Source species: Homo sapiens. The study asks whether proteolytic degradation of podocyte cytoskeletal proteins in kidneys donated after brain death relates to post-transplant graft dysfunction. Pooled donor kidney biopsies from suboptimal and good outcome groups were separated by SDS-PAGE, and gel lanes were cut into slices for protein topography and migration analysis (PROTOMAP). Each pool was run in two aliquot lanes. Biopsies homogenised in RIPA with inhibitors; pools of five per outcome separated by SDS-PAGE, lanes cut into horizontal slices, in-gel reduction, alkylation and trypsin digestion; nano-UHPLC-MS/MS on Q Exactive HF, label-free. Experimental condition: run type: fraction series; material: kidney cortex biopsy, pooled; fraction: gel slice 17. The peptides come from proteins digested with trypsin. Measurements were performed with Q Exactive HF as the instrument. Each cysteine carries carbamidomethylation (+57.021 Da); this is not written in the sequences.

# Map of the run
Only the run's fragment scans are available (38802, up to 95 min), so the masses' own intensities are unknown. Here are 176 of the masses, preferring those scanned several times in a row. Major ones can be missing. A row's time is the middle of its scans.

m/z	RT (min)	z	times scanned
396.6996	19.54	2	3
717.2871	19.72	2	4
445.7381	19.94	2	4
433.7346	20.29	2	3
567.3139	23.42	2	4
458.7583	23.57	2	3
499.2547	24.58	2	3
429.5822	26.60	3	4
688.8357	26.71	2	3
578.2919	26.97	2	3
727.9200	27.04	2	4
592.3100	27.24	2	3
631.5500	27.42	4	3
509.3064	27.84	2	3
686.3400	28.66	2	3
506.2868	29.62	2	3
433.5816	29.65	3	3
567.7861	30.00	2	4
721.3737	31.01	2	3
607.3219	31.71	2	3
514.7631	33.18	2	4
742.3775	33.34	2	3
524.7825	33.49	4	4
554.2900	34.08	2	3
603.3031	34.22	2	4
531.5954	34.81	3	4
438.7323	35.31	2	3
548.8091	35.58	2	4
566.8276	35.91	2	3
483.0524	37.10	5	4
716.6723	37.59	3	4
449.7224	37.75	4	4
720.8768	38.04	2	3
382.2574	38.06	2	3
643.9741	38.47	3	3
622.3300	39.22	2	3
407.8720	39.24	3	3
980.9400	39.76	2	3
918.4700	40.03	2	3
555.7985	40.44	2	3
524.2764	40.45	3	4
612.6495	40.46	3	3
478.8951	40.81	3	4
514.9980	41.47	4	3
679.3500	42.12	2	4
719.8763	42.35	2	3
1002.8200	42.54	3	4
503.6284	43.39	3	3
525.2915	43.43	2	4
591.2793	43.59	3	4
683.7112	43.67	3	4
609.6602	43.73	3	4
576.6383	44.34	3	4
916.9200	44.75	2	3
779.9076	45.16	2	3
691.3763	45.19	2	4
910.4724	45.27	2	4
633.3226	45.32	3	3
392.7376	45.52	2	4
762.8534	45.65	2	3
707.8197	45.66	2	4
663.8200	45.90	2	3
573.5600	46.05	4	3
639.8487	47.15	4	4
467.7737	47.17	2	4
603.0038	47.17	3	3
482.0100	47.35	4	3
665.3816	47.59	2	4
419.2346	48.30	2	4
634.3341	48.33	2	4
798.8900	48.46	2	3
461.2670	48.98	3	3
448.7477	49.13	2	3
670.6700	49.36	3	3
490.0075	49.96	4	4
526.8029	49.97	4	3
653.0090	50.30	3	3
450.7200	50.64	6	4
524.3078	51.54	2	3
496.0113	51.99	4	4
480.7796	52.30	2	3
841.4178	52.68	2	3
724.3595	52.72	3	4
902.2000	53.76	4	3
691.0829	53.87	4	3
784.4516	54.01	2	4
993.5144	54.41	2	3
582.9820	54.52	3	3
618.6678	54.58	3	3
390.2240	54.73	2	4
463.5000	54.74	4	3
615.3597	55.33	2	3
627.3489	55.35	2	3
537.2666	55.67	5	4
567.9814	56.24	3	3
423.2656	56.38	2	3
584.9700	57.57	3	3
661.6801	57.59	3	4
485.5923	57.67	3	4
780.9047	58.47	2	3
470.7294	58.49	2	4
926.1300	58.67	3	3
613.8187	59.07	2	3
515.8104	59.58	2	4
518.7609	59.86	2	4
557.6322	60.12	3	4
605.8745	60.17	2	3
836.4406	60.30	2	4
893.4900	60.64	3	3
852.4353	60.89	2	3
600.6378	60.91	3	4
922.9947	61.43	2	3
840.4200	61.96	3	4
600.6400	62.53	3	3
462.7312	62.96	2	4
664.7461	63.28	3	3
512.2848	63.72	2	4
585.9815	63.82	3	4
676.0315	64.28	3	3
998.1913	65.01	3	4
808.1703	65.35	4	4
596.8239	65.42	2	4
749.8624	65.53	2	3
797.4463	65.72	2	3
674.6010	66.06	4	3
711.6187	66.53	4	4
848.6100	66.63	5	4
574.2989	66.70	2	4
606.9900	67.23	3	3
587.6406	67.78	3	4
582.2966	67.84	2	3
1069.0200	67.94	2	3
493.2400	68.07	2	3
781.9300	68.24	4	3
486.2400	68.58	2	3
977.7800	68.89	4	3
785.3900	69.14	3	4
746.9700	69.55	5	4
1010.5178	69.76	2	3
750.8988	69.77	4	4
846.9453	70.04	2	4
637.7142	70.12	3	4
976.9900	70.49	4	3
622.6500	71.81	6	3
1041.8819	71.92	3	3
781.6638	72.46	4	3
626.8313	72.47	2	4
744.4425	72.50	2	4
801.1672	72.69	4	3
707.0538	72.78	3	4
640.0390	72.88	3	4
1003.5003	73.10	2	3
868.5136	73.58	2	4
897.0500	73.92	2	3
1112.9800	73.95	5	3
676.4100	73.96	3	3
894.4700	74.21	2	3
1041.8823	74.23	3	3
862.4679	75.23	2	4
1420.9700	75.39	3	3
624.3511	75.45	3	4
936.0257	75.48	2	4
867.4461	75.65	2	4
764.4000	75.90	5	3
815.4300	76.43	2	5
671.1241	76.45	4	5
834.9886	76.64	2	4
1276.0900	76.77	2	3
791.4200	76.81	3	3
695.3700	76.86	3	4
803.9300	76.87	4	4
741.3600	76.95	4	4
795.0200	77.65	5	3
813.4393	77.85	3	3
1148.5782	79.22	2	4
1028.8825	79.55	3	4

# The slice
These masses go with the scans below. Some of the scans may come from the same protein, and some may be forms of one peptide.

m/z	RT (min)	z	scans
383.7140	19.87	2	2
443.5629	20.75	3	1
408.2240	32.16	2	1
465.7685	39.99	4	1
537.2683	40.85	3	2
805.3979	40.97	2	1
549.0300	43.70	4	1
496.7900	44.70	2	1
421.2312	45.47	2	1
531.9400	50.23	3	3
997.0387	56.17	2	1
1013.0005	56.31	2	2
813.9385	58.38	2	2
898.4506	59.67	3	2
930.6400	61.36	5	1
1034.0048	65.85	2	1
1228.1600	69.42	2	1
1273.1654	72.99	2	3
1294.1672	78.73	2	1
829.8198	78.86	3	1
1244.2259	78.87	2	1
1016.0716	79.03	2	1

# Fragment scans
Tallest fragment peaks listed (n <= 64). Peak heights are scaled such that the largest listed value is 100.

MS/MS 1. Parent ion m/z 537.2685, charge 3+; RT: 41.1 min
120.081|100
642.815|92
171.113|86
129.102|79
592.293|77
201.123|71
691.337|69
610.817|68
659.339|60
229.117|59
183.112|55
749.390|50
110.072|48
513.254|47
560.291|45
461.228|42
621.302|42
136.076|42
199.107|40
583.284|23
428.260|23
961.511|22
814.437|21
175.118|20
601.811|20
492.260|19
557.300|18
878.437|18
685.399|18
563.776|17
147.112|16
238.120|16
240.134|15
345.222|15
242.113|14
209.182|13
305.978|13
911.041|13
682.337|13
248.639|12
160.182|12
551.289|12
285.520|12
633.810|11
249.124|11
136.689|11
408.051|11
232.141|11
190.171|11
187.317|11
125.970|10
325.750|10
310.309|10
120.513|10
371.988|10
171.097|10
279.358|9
Top candidate: LDPTGTFEKEM(+15.99)IGR
Posterior probability: 0.99
Assignments:
120.081,immonium F
171.113,internal-IG
175.118,y1
199.107,internal-PT
201.123,a2
229.117,b2
232.141,y2
238.120,y4-NH3²⁺
249.124,internal-TF
345.222,y3
428.260,y4-CH4SO
461.228,y12³⁺
492.260,y4
513.254,y8²⁺
557.300,y5-CH4SO
560.291,y10-CH4SO²⁺
563.776,y9²⁺
583.284,y10-H2O²⁺
592.293,y10²⁺
610.817,y11-CH4SO²⁺
621.302,y5
633.810,y11-H2O²⁺
642.815,y11²⁺
659.339,y12-CH4SO²⁺
682.337,y12-H2O²⁺
685.399,y6-CH4SO
691.337,y12²⁺
749.390,y6
814.437,y7-CH4SO
878.437,y7
961.511,y8-CH4SO

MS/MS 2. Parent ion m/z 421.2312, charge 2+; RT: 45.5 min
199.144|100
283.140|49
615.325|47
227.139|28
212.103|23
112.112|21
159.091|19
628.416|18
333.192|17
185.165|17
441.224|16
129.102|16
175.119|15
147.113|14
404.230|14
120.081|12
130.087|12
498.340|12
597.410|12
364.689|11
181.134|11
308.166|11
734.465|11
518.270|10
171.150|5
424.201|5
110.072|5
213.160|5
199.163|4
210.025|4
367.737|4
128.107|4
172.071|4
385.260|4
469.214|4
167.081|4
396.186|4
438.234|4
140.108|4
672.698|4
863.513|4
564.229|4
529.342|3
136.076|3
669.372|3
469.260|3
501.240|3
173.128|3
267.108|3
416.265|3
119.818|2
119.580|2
Top candidate: (+26.02)-LSPNAWK
Posterior probability: 0.80
Assignments:
112.112,a1
129.102,y1-H2O
130.087,y1-NH3
140.108,b1
147.113,y1
159.091,immonium W
199.144,a2
212.103,internal-PN
227.139,b2
283.140,internal-PNA
308.166,y5²⁺
333.192,y2
404.230,y3
438.234,b4
501.240,y4-NH3
518.270,y4
615.325,y5

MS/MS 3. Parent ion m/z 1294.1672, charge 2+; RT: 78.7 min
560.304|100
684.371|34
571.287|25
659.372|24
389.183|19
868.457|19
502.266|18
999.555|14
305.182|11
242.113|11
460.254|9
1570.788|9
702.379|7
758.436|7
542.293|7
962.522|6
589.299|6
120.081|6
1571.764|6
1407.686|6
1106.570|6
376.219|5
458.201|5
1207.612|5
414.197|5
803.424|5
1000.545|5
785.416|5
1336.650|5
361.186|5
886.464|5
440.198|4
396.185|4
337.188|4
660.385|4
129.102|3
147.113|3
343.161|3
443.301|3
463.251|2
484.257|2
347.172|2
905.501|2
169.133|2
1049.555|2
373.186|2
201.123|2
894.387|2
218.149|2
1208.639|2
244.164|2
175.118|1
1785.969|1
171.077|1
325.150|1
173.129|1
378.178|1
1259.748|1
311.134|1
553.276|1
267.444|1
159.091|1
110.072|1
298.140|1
Top candidate: (+42.01)-GAAFLSITTIYAETGSGFVVPSASAK
Posterior probability: 0.85
Assignments:
120.081,immonium F
129.102,y1-H2O
147.113,y1
171.077,b2
201.123,y2-NH3
218.149,y2
242.113,b3
305.182,y3
343.161,internal-PSAS
361.186,a4
376.219,y4
389.183,b4
414.197,internal-PSASA
463.251,y5
484.257,b5-H2O
502.266,b5
542.293,y6-H2O
560.304,y6
571.287,b6-H2O
589.299,b6
659.372,y7
684.371,b7-H2O
702.379,b7
758.436,y8
785.416,b8-H2O
803.424,b8
886.464,b9-H2O
905.501,y9
962.522,y10
999.555,b10-H2O
1049.555,y11
1106.570,y12
1207.612,y13
1336.650,y14
1407.686,y15
1570.788,y16

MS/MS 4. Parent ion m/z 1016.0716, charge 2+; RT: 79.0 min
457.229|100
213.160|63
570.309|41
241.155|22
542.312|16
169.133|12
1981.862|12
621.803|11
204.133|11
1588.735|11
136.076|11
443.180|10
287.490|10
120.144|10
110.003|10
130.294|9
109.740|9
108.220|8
Top candidate: (+26.02)-TITDIVLNGTAFVTLEIGK
Posterior probability: 0.40
Assignments:
204.133,y2
213.160,a2
241.155,b2
457.229,b4
542.312,y5-NH3
570.309,b5

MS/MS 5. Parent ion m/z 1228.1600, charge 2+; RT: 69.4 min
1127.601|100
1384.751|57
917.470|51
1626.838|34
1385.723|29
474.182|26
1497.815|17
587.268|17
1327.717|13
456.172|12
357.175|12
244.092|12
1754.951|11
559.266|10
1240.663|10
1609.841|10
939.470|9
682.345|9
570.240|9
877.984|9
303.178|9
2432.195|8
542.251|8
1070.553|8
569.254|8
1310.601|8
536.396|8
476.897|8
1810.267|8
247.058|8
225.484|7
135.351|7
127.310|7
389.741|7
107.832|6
Top candidate: ETNELLKELGSLPLPLSTSEQR selected as M+1
Posterior probability: 0.90
Assignments:
244.092,internal-NE
303.178,y2
357.175,internal-NEL
456.172,b4-H2O
474.182,b4
569.254,b5-H2O
570.240,b5-NH3
587.268,b5
682.345,b6-H2O
877.984,y16²⁺
917.470,y8
939.470,b8-H2O
1070.553,b9
1127.601,b10
1327.717,b12
1384.751,y13
1497.815,y14
1609.841,y15-NH3
1626.838,y15
1754.951,y16

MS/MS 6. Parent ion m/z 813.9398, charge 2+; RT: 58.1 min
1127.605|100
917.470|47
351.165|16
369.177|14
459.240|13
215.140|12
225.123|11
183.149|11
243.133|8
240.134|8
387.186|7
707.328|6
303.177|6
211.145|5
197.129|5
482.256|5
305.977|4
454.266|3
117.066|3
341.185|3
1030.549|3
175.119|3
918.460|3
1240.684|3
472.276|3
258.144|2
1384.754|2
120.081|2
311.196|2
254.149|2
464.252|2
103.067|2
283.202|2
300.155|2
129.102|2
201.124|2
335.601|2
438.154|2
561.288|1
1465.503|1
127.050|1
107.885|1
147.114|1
Top candidate: ELGSLPLPLSTSEQR
Posterior probability: 0.99
Assignments:
175.119,y1
183.149,internal-LP-CO
201.124,internal-SL
211.145,internal-LP
215.140,a2
225.123,b2-H2O
240.134,internal-LGS-H2O
243.133,b2
258.144,internal-LGS
300.155,b3
303.177,y2
369.177,b4-H2O
387.186,b4
459.240,y8²⁺
482.256,b5-H2O
707.328,y6
917.470,y8
1030.549,y9
1127.605,y10
1240.684,y11
1384.754,y13

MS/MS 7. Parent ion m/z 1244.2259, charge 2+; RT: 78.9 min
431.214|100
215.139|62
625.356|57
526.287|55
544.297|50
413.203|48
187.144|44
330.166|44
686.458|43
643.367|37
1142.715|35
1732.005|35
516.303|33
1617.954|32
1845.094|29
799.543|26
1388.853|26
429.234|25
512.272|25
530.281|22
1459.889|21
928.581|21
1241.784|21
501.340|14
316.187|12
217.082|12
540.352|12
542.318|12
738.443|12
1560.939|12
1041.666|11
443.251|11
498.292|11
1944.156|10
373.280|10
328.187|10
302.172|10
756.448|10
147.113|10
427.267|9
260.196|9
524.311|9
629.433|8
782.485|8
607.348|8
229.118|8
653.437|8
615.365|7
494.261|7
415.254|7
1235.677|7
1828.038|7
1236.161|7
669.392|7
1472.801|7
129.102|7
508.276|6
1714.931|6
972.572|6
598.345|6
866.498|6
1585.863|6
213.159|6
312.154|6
Top candidate: TITDIVLNGTAFVTLEIGKQLIK
Posterior probability: 0.99
Assignments:
129.102,y1-H2O
147.113,y1
187.144,a2
213.159,internal-IV
215.139,b2
217.082,internal-TD
229.118,internal-DI
260.196,y2
312.154,internal-ITD-H2O
316.187,b3
328.187,internal-DIV
330.166,internal-ITD
373.280,y3
413.203,b4-H2O
427.267,internal-IGKQ
429.234,internal-TDIV
431.214,b4
443.251,internal-ITDI
501.340,y4
516.303,a5
526.287,b5-H2O
544.297,b5
625.356,b6-H2O
629.433,y5
643.367,b6
686.458,y6
738.443,b7-H2O
756.448,b7
799.543,y7
866.498,y16²⁺
928.581,y8
972.572,y18²⁺
1041.666,y9
1142.715,y10
1241.784,y11
1388.853,y12
1459.889,y13
1560.939,y14
1617.954,y15
1732.005,y16
1845.094,y17
1944.156,y18

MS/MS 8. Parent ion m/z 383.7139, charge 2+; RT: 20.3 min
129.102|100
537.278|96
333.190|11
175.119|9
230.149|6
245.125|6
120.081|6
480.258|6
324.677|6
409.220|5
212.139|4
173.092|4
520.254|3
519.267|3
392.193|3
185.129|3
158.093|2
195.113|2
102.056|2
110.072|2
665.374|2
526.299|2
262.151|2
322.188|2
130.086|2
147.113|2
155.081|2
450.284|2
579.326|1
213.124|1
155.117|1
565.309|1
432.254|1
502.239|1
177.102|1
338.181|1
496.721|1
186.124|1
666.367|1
Top candidate: TKGAFSR
Posterior probability: 0.99
Assignments:
120.081,immonium F
158.093,y1-NH3
175.119,y1
186.124,internal-KG
212.139,b2-H2O
213.124,b2-NH3
230.149,b2
245.125,y2-NH3
262.151,y2
324.677,y6-NH3²⁺
333.190,y6²⁺
392.193,y3-NH3
409.220,y3
480.258,y4
519.267,y5-H2O
520.254,y5-NH3
537.278,y5
665.374,y6

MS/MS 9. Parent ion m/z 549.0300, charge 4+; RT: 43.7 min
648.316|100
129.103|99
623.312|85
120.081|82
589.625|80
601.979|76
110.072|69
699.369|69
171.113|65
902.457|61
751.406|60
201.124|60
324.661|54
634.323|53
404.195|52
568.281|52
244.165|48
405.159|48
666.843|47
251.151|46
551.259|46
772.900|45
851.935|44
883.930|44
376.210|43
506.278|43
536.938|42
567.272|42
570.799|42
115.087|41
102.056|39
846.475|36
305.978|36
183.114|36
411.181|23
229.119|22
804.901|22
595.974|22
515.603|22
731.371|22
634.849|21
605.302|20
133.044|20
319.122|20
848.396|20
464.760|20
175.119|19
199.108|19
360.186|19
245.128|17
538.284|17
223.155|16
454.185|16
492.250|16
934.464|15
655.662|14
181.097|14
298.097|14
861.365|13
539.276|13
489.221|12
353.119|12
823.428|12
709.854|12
Compared with scan 1, this peptide measures about 583.31 Da heavier. Recurring here: scan 1's b2 and y1. Moved by the same mass, divided by the ion's charge: that scan's y8²⁺ to 804.901 (y13²⁺ here), y10²⁺ to 883.930 (y15²⁺ here), y11²⁺ to 934.464 (y16²⁺ here), y12³⁺ to 655.662 (y17³⁺ here).
Top candidate: LDPTGTFEKEM(+15.99)IGRIPCGR
Posterior probability: 0.90
Assignments:
102.056,immonium E
120.081,immonium F
133.044,immonium C(cam)
175.119,y1
201.124,a2
229.119,b2
464.760,y8²⁺
489.221,y4
506.278,y9-CH4SO²⁺
536.938,y13³⁺
538.284,y9²⁺
551.259,b10-NH3²⁺
567.272,b6-H2O
589.625,y15³⁺
623.312,y16³⁺
634.849,y11-CH4SO²⁺
655.662,y17³⁺
666.843,y11²⁺
699.369,y12-CH4SO²⁺
731.371,y12²⁺
772.900,y13-CH4SO²⁺
804.901,y13²⁺
851.935,y15-CH4SO²⁺
883.930,y15²⁺
902.457,y16-CH4SO²⁺
934.464,y16²⁺
Likely interfering peptide: GVCHIPMAEPFCPK [z=3] - y2 244.165, y3 404.195, b4 454.185, y5 648.316, y7 848.396

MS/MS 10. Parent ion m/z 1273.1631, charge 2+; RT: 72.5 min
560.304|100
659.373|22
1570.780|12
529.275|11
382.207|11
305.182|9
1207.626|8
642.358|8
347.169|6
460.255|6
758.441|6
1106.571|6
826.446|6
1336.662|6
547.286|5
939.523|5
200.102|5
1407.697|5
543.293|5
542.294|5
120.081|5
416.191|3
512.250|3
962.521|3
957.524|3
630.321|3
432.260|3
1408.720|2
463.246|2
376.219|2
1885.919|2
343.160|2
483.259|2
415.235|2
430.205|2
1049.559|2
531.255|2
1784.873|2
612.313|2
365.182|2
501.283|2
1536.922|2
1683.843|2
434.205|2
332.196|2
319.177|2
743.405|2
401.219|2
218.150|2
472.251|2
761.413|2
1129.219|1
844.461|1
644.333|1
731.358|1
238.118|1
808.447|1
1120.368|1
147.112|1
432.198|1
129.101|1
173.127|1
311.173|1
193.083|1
Relative to scan 3, the neutral mass is about 42.01 Da lighter. Recurring here: that scan's y8, y10, y11, y12, y13, y14, y15 and y16. Moved by the same mass: that scan's b3 to 200.102, b4 to 347.169, b5 to 460.255, b6 to 547.286, b8 to 761.413.
Top candidate: GAAFLSITTIYAETGSGFVVPSASAK
Posterior probability: 0.99
Assignments:
120.081,immonium F
129.101,y1-H2O
147.112,y1
200.102,b3
218.150,y2
305.182,y3
319.177,a4
332.196,internal-AFL
343.160,internal-PSAS
347.169,b4
376.219,y4
432.260,a5
460.255,b5
463.246,y5
529.275,b6-H2O
542.294,y6-H2O
547.286,b6
560.304,y6
642.358,b7-H2O
659.373,y7
743.405,b8-H2O
758.441,y8
761.413,b8
844.461,b9-H2O
957.524,b10-H2O
962.521,y10
1049.559,y11
1106.571,y12
1207.626,y13
1336.662,y14
1407.697,y15
1570.780,y16
1683.843,y17
1784.873,y18
1885.919,y19

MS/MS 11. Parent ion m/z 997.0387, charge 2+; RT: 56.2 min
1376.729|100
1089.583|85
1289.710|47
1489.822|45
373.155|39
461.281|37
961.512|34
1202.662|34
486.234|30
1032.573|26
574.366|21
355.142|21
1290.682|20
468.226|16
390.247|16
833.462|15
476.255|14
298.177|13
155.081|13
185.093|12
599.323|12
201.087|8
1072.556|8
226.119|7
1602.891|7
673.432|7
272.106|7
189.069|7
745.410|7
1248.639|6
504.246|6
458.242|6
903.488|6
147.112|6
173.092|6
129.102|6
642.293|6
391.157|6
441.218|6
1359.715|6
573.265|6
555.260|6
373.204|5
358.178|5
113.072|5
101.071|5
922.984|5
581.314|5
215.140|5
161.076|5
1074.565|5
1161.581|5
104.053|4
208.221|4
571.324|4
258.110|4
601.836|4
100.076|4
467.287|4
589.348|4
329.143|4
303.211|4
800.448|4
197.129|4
Top candidate: GMTTLLSSLGAQCVIASRK
Posterior probability: 0.90
Assignments:
101.071,immonium Q
104.053,immonium M
129.102,y1-H2O
147.112,y1
161.076,a2
189.069,b2
197.129,internal-TL-H2O
215.140,internal-TL
272.106,b3-H2O
303.211,y2
373.155,b4-H2O
390.247,y3
391.157,b4
461.281,y4
476.255,a5
486.234,b5-H2O
504.246,b5
574.366,y5
599.323,b6-H2O
601.836,y11²⁺
673.432,y6
745.410,y14²⁺
833.462,y7
961.512,b10
1032.573,y9
1072.556,y10-NH3
1089.583,y10
1202.662,y11
1289.710,y12
1359.715,y13-NH3
1376.729,y13
1489.822,y14
1602.891,y15

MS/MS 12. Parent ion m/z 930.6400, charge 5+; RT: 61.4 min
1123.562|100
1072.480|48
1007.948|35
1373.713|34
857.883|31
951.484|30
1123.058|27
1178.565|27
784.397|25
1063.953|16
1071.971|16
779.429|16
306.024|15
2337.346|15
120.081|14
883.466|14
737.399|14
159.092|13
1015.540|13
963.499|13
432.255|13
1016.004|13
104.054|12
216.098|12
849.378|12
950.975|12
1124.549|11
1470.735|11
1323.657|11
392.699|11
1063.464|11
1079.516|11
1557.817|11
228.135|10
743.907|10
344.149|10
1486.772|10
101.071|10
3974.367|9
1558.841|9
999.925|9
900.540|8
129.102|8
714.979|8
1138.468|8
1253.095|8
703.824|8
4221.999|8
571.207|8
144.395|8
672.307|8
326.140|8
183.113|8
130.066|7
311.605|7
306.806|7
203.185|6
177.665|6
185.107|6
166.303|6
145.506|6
Top candidate: QREEQLVSFDSHEEWNQMQSQEDEVAITEQDLELIKER selected as M+3
Posterior probability: 0.60
Lower-ranked matches: QREEQLVSFDSHEEWNQMQ(+0.98)SQEDEVAITEQDLELIKER selected as M+2 (prob. 0.25)
A deamidated peptide is hard to tell from a heavier isotope of the unmodified one.
Assignments under the best match:
101.071,a1
104.054,immonium M
120.081,immonium F
159.092,immonium W
392.699,b6²⁺
432.255,y3
672.307,b16³⁺
714.979,b17³⁺
743.907,y12²⁺
779.429,y13²⁺
784.397,b6
849.378,b14-NH3²⁺
857.883,b14²⁺
883.466,b7
900.540,y7
1007.948,b16²⁺
1063.464,b17-NH3²⁺
1071.971,b17²⁺
1072.480,b17²⁺ isotope
1123.058,y19²⁺
1123.562,y19²⁺ isotope
1178.565,y20-NH3²⁺
1373.713,y11

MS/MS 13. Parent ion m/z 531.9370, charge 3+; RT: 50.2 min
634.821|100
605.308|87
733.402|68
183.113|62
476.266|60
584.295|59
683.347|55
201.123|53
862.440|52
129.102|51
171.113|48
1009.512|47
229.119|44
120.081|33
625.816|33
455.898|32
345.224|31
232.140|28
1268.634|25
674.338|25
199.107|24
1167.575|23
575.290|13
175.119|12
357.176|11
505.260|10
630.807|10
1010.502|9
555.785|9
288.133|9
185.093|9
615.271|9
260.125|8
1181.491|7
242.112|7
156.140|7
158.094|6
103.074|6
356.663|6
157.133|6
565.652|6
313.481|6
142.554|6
Compared with scan 1, this peptide measures about 15.99 Da lighter. The peaks in common include that scan's b2, y1, y2 and y3. Moved by the same mass, divided by the ion's charge: that scan's y4 to 476.266, y5 to 605.308, y6 to 733.402, y7 to 862.440, y8²⁺ to 505.260.
Top candidate: LDPTGTFEKEMIGR
Posterior probability: 0.99
Assignments:
120.081,immonium F
158.094,y1-NH3
171.113,internal-IG
175.119,y1
199.107,internal-PT
201.123,a2
229.119,b2
232.140,y2
242.112,internal-TGT-H2O
260.125,internal-TGT
345.224,y3
357.176,internal-PTGT
455.898,y12³⁺
476.266,y4
505.260,y8²⁺
555.785,y9²⁺
575.290,y10-H2O²⁺
584.295,y10²⁺
605.308,y5
625.816,y11-H2O²⁺
634.821,y11²⁺
674.338,y12-H2O²⁺
683.347,y12²⁺
733.402,y6
862.440,y7
1009.512,y8
1167.575,y10
1268.634,y11

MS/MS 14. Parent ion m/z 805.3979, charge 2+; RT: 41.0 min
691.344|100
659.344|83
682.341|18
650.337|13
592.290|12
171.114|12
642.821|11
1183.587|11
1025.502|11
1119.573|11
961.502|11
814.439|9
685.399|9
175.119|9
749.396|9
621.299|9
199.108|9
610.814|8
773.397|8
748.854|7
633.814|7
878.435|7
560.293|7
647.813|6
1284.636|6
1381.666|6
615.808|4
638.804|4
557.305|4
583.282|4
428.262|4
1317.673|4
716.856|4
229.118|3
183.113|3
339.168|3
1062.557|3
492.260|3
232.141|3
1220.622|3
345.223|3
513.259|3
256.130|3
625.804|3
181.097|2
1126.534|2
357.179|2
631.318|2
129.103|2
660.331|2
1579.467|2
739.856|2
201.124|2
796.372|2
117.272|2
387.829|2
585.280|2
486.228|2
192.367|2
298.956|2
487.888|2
Same neutral mass as scan 1, at another charge and at about the same time. The peaks in common include that scan's y4, y5, y6, y7, y8²⁺, y10²⁺, y11²⁺ and y12²⁺.
Top candidate: LDPTGTFEKEM(+15.99)IGR
Posterior probability: 0.99
Assignments:
171.114,internal-IG
175.119,y1
181.097,internal-PT-H2O
199.108,internal-PT
201.124,a2
229.118,b2
232.141,y2
256.130,internal-PTG
345.223,y3
357.179,internal-PTGT
428.262,y4-CH4SO
492.260,y4
513.259,y8²⁺
557.305,y5-CH4SO
560.293,y10-CH4SO²⁺
583.282,y10-H2O²⁺
585.280,b6
592.290,y10²⁺
610.814,y11-CH4SO²⁺
621.299,y5
633.814,y11-H2O²⁺
642.821,y11²⁺
659.344,y12-CH4SO²⁺
682.341,y12-H2O²⁺
685.399,y6-CH4SO
691.344,y12²⁺
716.856,y13-CH4SO²⁺
739.856,y13-H2O²⁺
748.854,y13²⁺
749.396,y6
773.397,p-CH4SO²⁺
814.439,y7-CH4SO
878.435,y7
961.502,y8-CH4SO
1025.502,y8
1062.557,y9-CH4SO
1119.573,y10-CH4SO
1183.587,y10
1220.622,y11-CH4SO
1284.636,y11
1317.673,y12-CH4SO
1381.666,y12

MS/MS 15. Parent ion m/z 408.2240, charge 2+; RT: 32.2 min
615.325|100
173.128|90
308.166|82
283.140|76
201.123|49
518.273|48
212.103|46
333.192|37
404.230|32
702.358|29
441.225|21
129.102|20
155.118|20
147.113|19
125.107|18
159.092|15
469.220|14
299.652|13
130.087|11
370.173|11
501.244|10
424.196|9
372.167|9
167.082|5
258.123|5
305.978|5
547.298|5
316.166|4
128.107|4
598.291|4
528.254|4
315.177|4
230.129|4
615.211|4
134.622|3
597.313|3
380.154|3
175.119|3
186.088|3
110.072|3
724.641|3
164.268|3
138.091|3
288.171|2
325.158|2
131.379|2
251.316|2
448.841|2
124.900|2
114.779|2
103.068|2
Top candidate: LSPNAWK
Posterior probability: 0.99
Assignments:
129.102,y1-H2O
130.087,y1-NH3
147.113,y1
159.092,immonium W
173.128,a2
186.088,internal-NA
201.123,b2
212.103,internal-PN
230.129,internal-AW-CO
258.123,internal-AW
283.140,internal-PNA
299.652,y5-NH3²⁺
308.166,y5²⁺
316.166,y2-NH3
333.192,y2
370.173,internal-SPNA
372.167,internal-NAW
404.230,y3
469.220,internal-PNAW
501.244,y4-NH3
518.273,y4
615.325,y5
702.358,y6

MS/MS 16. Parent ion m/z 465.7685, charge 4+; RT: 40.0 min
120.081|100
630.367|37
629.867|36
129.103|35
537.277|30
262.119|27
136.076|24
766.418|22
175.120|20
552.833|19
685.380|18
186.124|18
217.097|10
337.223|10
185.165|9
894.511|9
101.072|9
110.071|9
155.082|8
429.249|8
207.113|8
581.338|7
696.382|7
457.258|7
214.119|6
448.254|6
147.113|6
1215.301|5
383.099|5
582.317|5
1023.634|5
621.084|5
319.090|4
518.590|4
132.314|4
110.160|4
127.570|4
Top candidate: FNVIQPGPIKTKGAFSR
Posterior probability: 0.99
Assignments:
101.072,immonium Q
120.081,immonium F
155.082,internal-PG
175.120,y1
186.124,internal-KG
214.119,internal-NV
262.119,b2
537.277,y5
552.833,y10²⁺
581.338,y11²⁺
629.867,y12²⁺
630.367,y12²⁺ isotope
685.380,y13-NH3²⁺
766.418,y7
894.511,y8

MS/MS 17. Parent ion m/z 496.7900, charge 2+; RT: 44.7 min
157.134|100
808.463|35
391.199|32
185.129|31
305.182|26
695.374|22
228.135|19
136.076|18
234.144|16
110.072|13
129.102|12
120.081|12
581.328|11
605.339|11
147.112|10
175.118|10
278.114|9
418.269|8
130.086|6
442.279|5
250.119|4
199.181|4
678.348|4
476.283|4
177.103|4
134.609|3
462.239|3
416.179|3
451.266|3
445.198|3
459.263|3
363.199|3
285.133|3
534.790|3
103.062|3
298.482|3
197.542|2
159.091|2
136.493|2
Top candidate: AILNYIASK
Posterior probability: 0.90
Assignments:
129.102,y1-H2O
130.086,y1-NH3
136.076,immonium Y
147.112,y1
157.134,a2
185.129,b2
228.135,internal-LN
234.144,y2
250.119,internal-NY-CO
278.114,internal-NY
305.182,y3
391.199,internal-LNY
418.269,y4
581.328,y5
678.348,y6-NH3
695.374,y6
808.463,y7

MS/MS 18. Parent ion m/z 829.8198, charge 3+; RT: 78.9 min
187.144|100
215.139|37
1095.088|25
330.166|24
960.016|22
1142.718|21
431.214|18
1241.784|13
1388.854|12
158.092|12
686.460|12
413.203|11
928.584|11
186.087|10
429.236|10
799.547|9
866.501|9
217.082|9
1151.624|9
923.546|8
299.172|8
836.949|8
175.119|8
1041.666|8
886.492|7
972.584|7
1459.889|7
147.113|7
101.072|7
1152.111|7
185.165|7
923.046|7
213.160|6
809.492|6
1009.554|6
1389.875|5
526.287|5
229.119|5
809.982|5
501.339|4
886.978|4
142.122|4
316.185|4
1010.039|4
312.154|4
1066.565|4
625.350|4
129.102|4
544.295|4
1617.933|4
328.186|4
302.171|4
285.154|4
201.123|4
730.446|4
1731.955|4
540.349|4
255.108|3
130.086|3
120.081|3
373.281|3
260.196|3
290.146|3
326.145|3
The same neutral mass as scan 7, in a different charge state and at about the same time. Recurring here: scan 7's y8, y9, y10, y11, y12, y13, y16²⁺ and y18²⁺.
Top candidate: TITDIVLNGTAFVTLEIGKQLIK
Posterior probability: 0.99
Assignments:
101.072,immonium Q
120.081,immonium F
129.102,y1-H2O
130.086,y1-NH3
147.113,y1
185.165,internal-IV-CO
187.144,y3²⁺
201.123,internal-VT
213.160,internal-IV
215.139,b2
217.082,internal-TD
229.119,internal-DI
260.196,y2
285.154,internal-LNG
312.154,internal-ITD-H2O
316.185,b3
328.186,internal-DIV
330.166,internal-ITD
373.281,y3
413.203,b4-H2O
429.236,internal-TDIV
431.214,b4
501.339,y4
526.287,b5-H2O
544.295,b5
625.350,b6-H2O
686.460,y6
730.446,y13²⁺
799.547,y7
809.492,y15²⁺
866.501,y16²⁺
923.046,y17²⁺
923.546,y17²⁺ isotope
928.584,y8
972.584,y18²⁺
1041.666,y9
1142.718,y10
1241.784,y11
1388.854,y12
1459.889,y13

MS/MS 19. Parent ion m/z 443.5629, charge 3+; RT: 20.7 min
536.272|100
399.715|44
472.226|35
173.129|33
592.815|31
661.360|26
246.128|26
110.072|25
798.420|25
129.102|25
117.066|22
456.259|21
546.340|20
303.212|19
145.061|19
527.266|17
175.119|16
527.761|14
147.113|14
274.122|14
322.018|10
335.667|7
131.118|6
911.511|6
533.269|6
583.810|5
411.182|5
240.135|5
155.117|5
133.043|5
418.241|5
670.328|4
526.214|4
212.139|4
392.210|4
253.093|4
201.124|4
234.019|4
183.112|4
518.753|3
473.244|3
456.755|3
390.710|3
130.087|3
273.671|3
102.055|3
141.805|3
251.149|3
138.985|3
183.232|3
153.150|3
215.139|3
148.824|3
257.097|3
Top candidate: GSICLHDKDRK
Posterior probability: 0.99
Assignments:
110.072,immonium H
117.066,a2
129.102,y1-H2O
130.087,y1-NH3
133.043,immonium C(cam)
145.061,b2
147.113,y1
173.129,internal-SI-CO
183.112,internal-SI-H2O
201.124,internal-SI
240.135,b3-H2O
246.128,internal-IC-CO
251.149,internal-LH
253.093,internal-HD
273.671,y4²⁺
274.122,internal-IC
303.212,y2
390.710,y6-H2O²⁺
399.715,y6²⁺
411.182,internal-CLH
418.241,y3
456.259,y7²⁺
527.266,y8-H2O²⁺
527.761,y8-NH3²⁺
536.272,y8²⁺
546.340,y4
583.810,y9-H2O²⁺
592.815,y9²⁺
661.360,y5
798.420,y6
911.511,y7

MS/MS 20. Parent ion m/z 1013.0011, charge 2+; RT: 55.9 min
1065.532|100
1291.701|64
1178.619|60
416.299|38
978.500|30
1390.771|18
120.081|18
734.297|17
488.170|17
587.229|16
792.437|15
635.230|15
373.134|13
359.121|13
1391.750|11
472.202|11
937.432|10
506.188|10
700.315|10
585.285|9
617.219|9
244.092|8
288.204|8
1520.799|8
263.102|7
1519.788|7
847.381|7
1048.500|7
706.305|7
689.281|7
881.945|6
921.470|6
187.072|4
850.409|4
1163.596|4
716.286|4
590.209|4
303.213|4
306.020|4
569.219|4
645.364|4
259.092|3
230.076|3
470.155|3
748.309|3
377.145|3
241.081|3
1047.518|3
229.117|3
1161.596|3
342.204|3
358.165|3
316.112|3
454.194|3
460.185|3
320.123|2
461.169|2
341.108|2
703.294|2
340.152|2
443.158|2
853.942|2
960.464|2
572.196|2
Top candidate: FDGGEEVLISGEFNDLRK
Posterior probability: 0.99
Assignments:
120.081,immonium F
187.072,internal-GE
229.117,internal-EV
230.076,internal-ND
241.081,internal-EE-H2O
244.092,internal-GGE
259.092,internal-EE
263.102,b2
303.213,y2
316.112,internal-GEE
320.123,b3
342.204,internal-EVL
359.121,internal-DGGE
373.134,internal-GGEE
377.145,b4
416.299,y3
488.170,b5-H2O
506.188,b5
617.219,b6-H2O
635.230,b6
645.364,y5
706.305,a7
716.286,b7-H2O
734.297,b7
792.437,y6
847.381,b8
881.945,y16²⁺
921.470,y7
960.464,b9
978.500,y8
1048.500,y9-NH3
1065.532,y9
1161.596,y10-NH3
1178.619,y10
1291.701,y11
1390.771,y12
1519.788,y13
1520.799,y13 isotope

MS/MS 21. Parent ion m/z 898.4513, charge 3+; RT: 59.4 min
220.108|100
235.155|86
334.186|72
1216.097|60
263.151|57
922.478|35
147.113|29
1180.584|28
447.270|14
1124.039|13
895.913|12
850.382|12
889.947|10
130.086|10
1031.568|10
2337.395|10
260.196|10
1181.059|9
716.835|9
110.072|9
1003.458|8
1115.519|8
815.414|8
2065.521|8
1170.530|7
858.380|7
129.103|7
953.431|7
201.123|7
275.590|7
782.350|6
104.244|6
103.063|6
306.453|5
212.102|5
Top candidate: (+26.02)-VHAIQCDVRDPDMVQNTVSELIK
Posterior probability: 0.85
Assignments:
110.072,immonium H
129.103,y1-H2O
130.086,y1-NH3
147.113,y1
201.123,internal-TV
235.155,a2
260.196,y2
263.151,b2
334.186,b3
447.270,b4
716.835,b12²⁺
782.350,b13²⁺
850.382,b7
895.913,b15²⁺
922.478,y16²⁺
1003.458,b17²⁺
1031.568,y9
1115.519,y19-NH3²⁺
1124.039,y19²⁺
1180.584,y20²⁺
1216.097,y21²⁺

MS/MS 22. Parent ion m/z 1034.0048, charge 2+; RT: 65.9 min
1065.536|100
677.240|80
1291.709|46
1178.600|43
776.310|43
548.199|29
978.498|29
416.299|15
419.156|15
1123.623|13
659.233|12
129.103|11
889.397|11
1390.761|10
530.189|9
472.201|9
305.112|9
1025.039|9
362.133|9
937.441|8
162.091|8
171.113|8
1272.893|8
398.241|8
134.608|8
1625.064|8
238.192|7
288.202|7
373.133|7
Compared with scan 20, this peptide measures about 42.01 Da heavier. Recurring here: that scan's y3, y8, y9, y10, y11 and y12. Moved by the same mass: scan 20's b2 to 305.112, b3 to 362.133, b4 to 419.156, b5 to 548.199, b6 to 677.240.
Top candidate: (+42.01)-FDGGEEVLISGEFNDLRK
Posterior probability: 0.90
Assignments:
129.103,y1-H2O
162.091,a1
305.112,b2
362.133,b3
373.133,internal-GGEE
416.299,y3
419.156,b4
530.189,b5-H2O
548.199,b5
659.233,b6-H2O
677.240,b6
776.310,b7
889.397,b8
978.498,y8
1065.536,y9
1178.600,y10
1291.709,y11
1390.761,y12

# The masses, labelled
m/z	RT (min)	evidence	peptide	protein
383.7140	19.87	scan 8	TKGAFSR	DECR1
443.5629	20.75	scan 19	GSICLHDKDRK	MBLAC2
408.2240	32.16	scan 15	LSPNAWK	DECR1
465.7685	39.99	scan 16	FNVIQPGPIKTKGAFSR	DECR1
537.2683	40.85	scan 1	LDPTGTFEKEM(+15.99)IGR	DECR1
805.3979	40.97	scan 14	LDPTGTFEKEM(+15.99)IGR	DECR1
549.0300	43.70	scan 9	LDPTGTFEKEM(+15.99)IGRIPCGR	DECR1
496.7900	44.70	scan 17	AILNYIASK	GSTA1 (or a close relative)
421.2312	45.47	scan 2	(+26.02)-LSPNAWK (uncertain)	DECR1, if the peptide is right
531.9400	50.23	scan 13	LDPTGTFEKEMIGR	DECR1
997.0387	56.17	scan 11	GMTTLLSSLGAQCVIASRK	DECR1
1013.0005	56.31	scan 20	FDGGEEVLISGEFNDLRK	DECR1
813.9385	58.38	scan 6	ELGSLPLPLSTSEQR	STX12
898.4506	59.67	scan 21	(+26.02)-VHAIQCDVRDPDMVQNTVSELIK	DECR1
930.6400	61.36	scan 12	QREEQLVSFDSHEEWNQMQSQEDEVAITEQDLELIKER selected as M+3 (uncertain)	STX12
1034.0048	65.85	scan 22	(+42.01)-FDGGEEVLISGEFNDLRK	DECR1
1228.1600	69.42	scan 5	ETNELLKELGSLPLPLSTSEQR selected as M+1	STX12
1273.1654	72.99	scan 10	GAAFLSITTIYAETGSGFVVPSASAK	DECR1
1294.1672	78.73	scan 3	(+42.01)-GAAFLSITTIYAETGSGFVVPSASAK	DECR1
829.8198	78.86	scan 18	TITDIVLNGTAFVTLEIGKQLIK	DECR1
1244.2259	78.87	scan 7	TITDIVLNGTAFVTLEIGKQLIK	DECR1
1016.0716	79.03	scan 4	(+26.02)-TITDIVLNGTAFVTLEIGK (only a guess)	DECR1, if the peptide is right

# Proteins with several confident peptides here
- Scans 1, 3, 7, 8, 9, 10, 11, 13, 14, 15, 16, 18, 20, 21 and 22: 10 peptides of 2,4-dienoyl-CoA reductase [(3E)-enoyl-CoA-producing], mitochondrial (DECR1, Q16698). These scans cover residues 74-92, 111-133, 156-185, 189-214, 235-270 and 299-316 of its 335 residues. Scans 2 and 4 may belong here too.
- Scans 5, 6 and 12: 3 peptides of Syntaxin-12 (STX12, Q86Y82). These scans cover residues 76-97 and 147-184 of its 276 residues.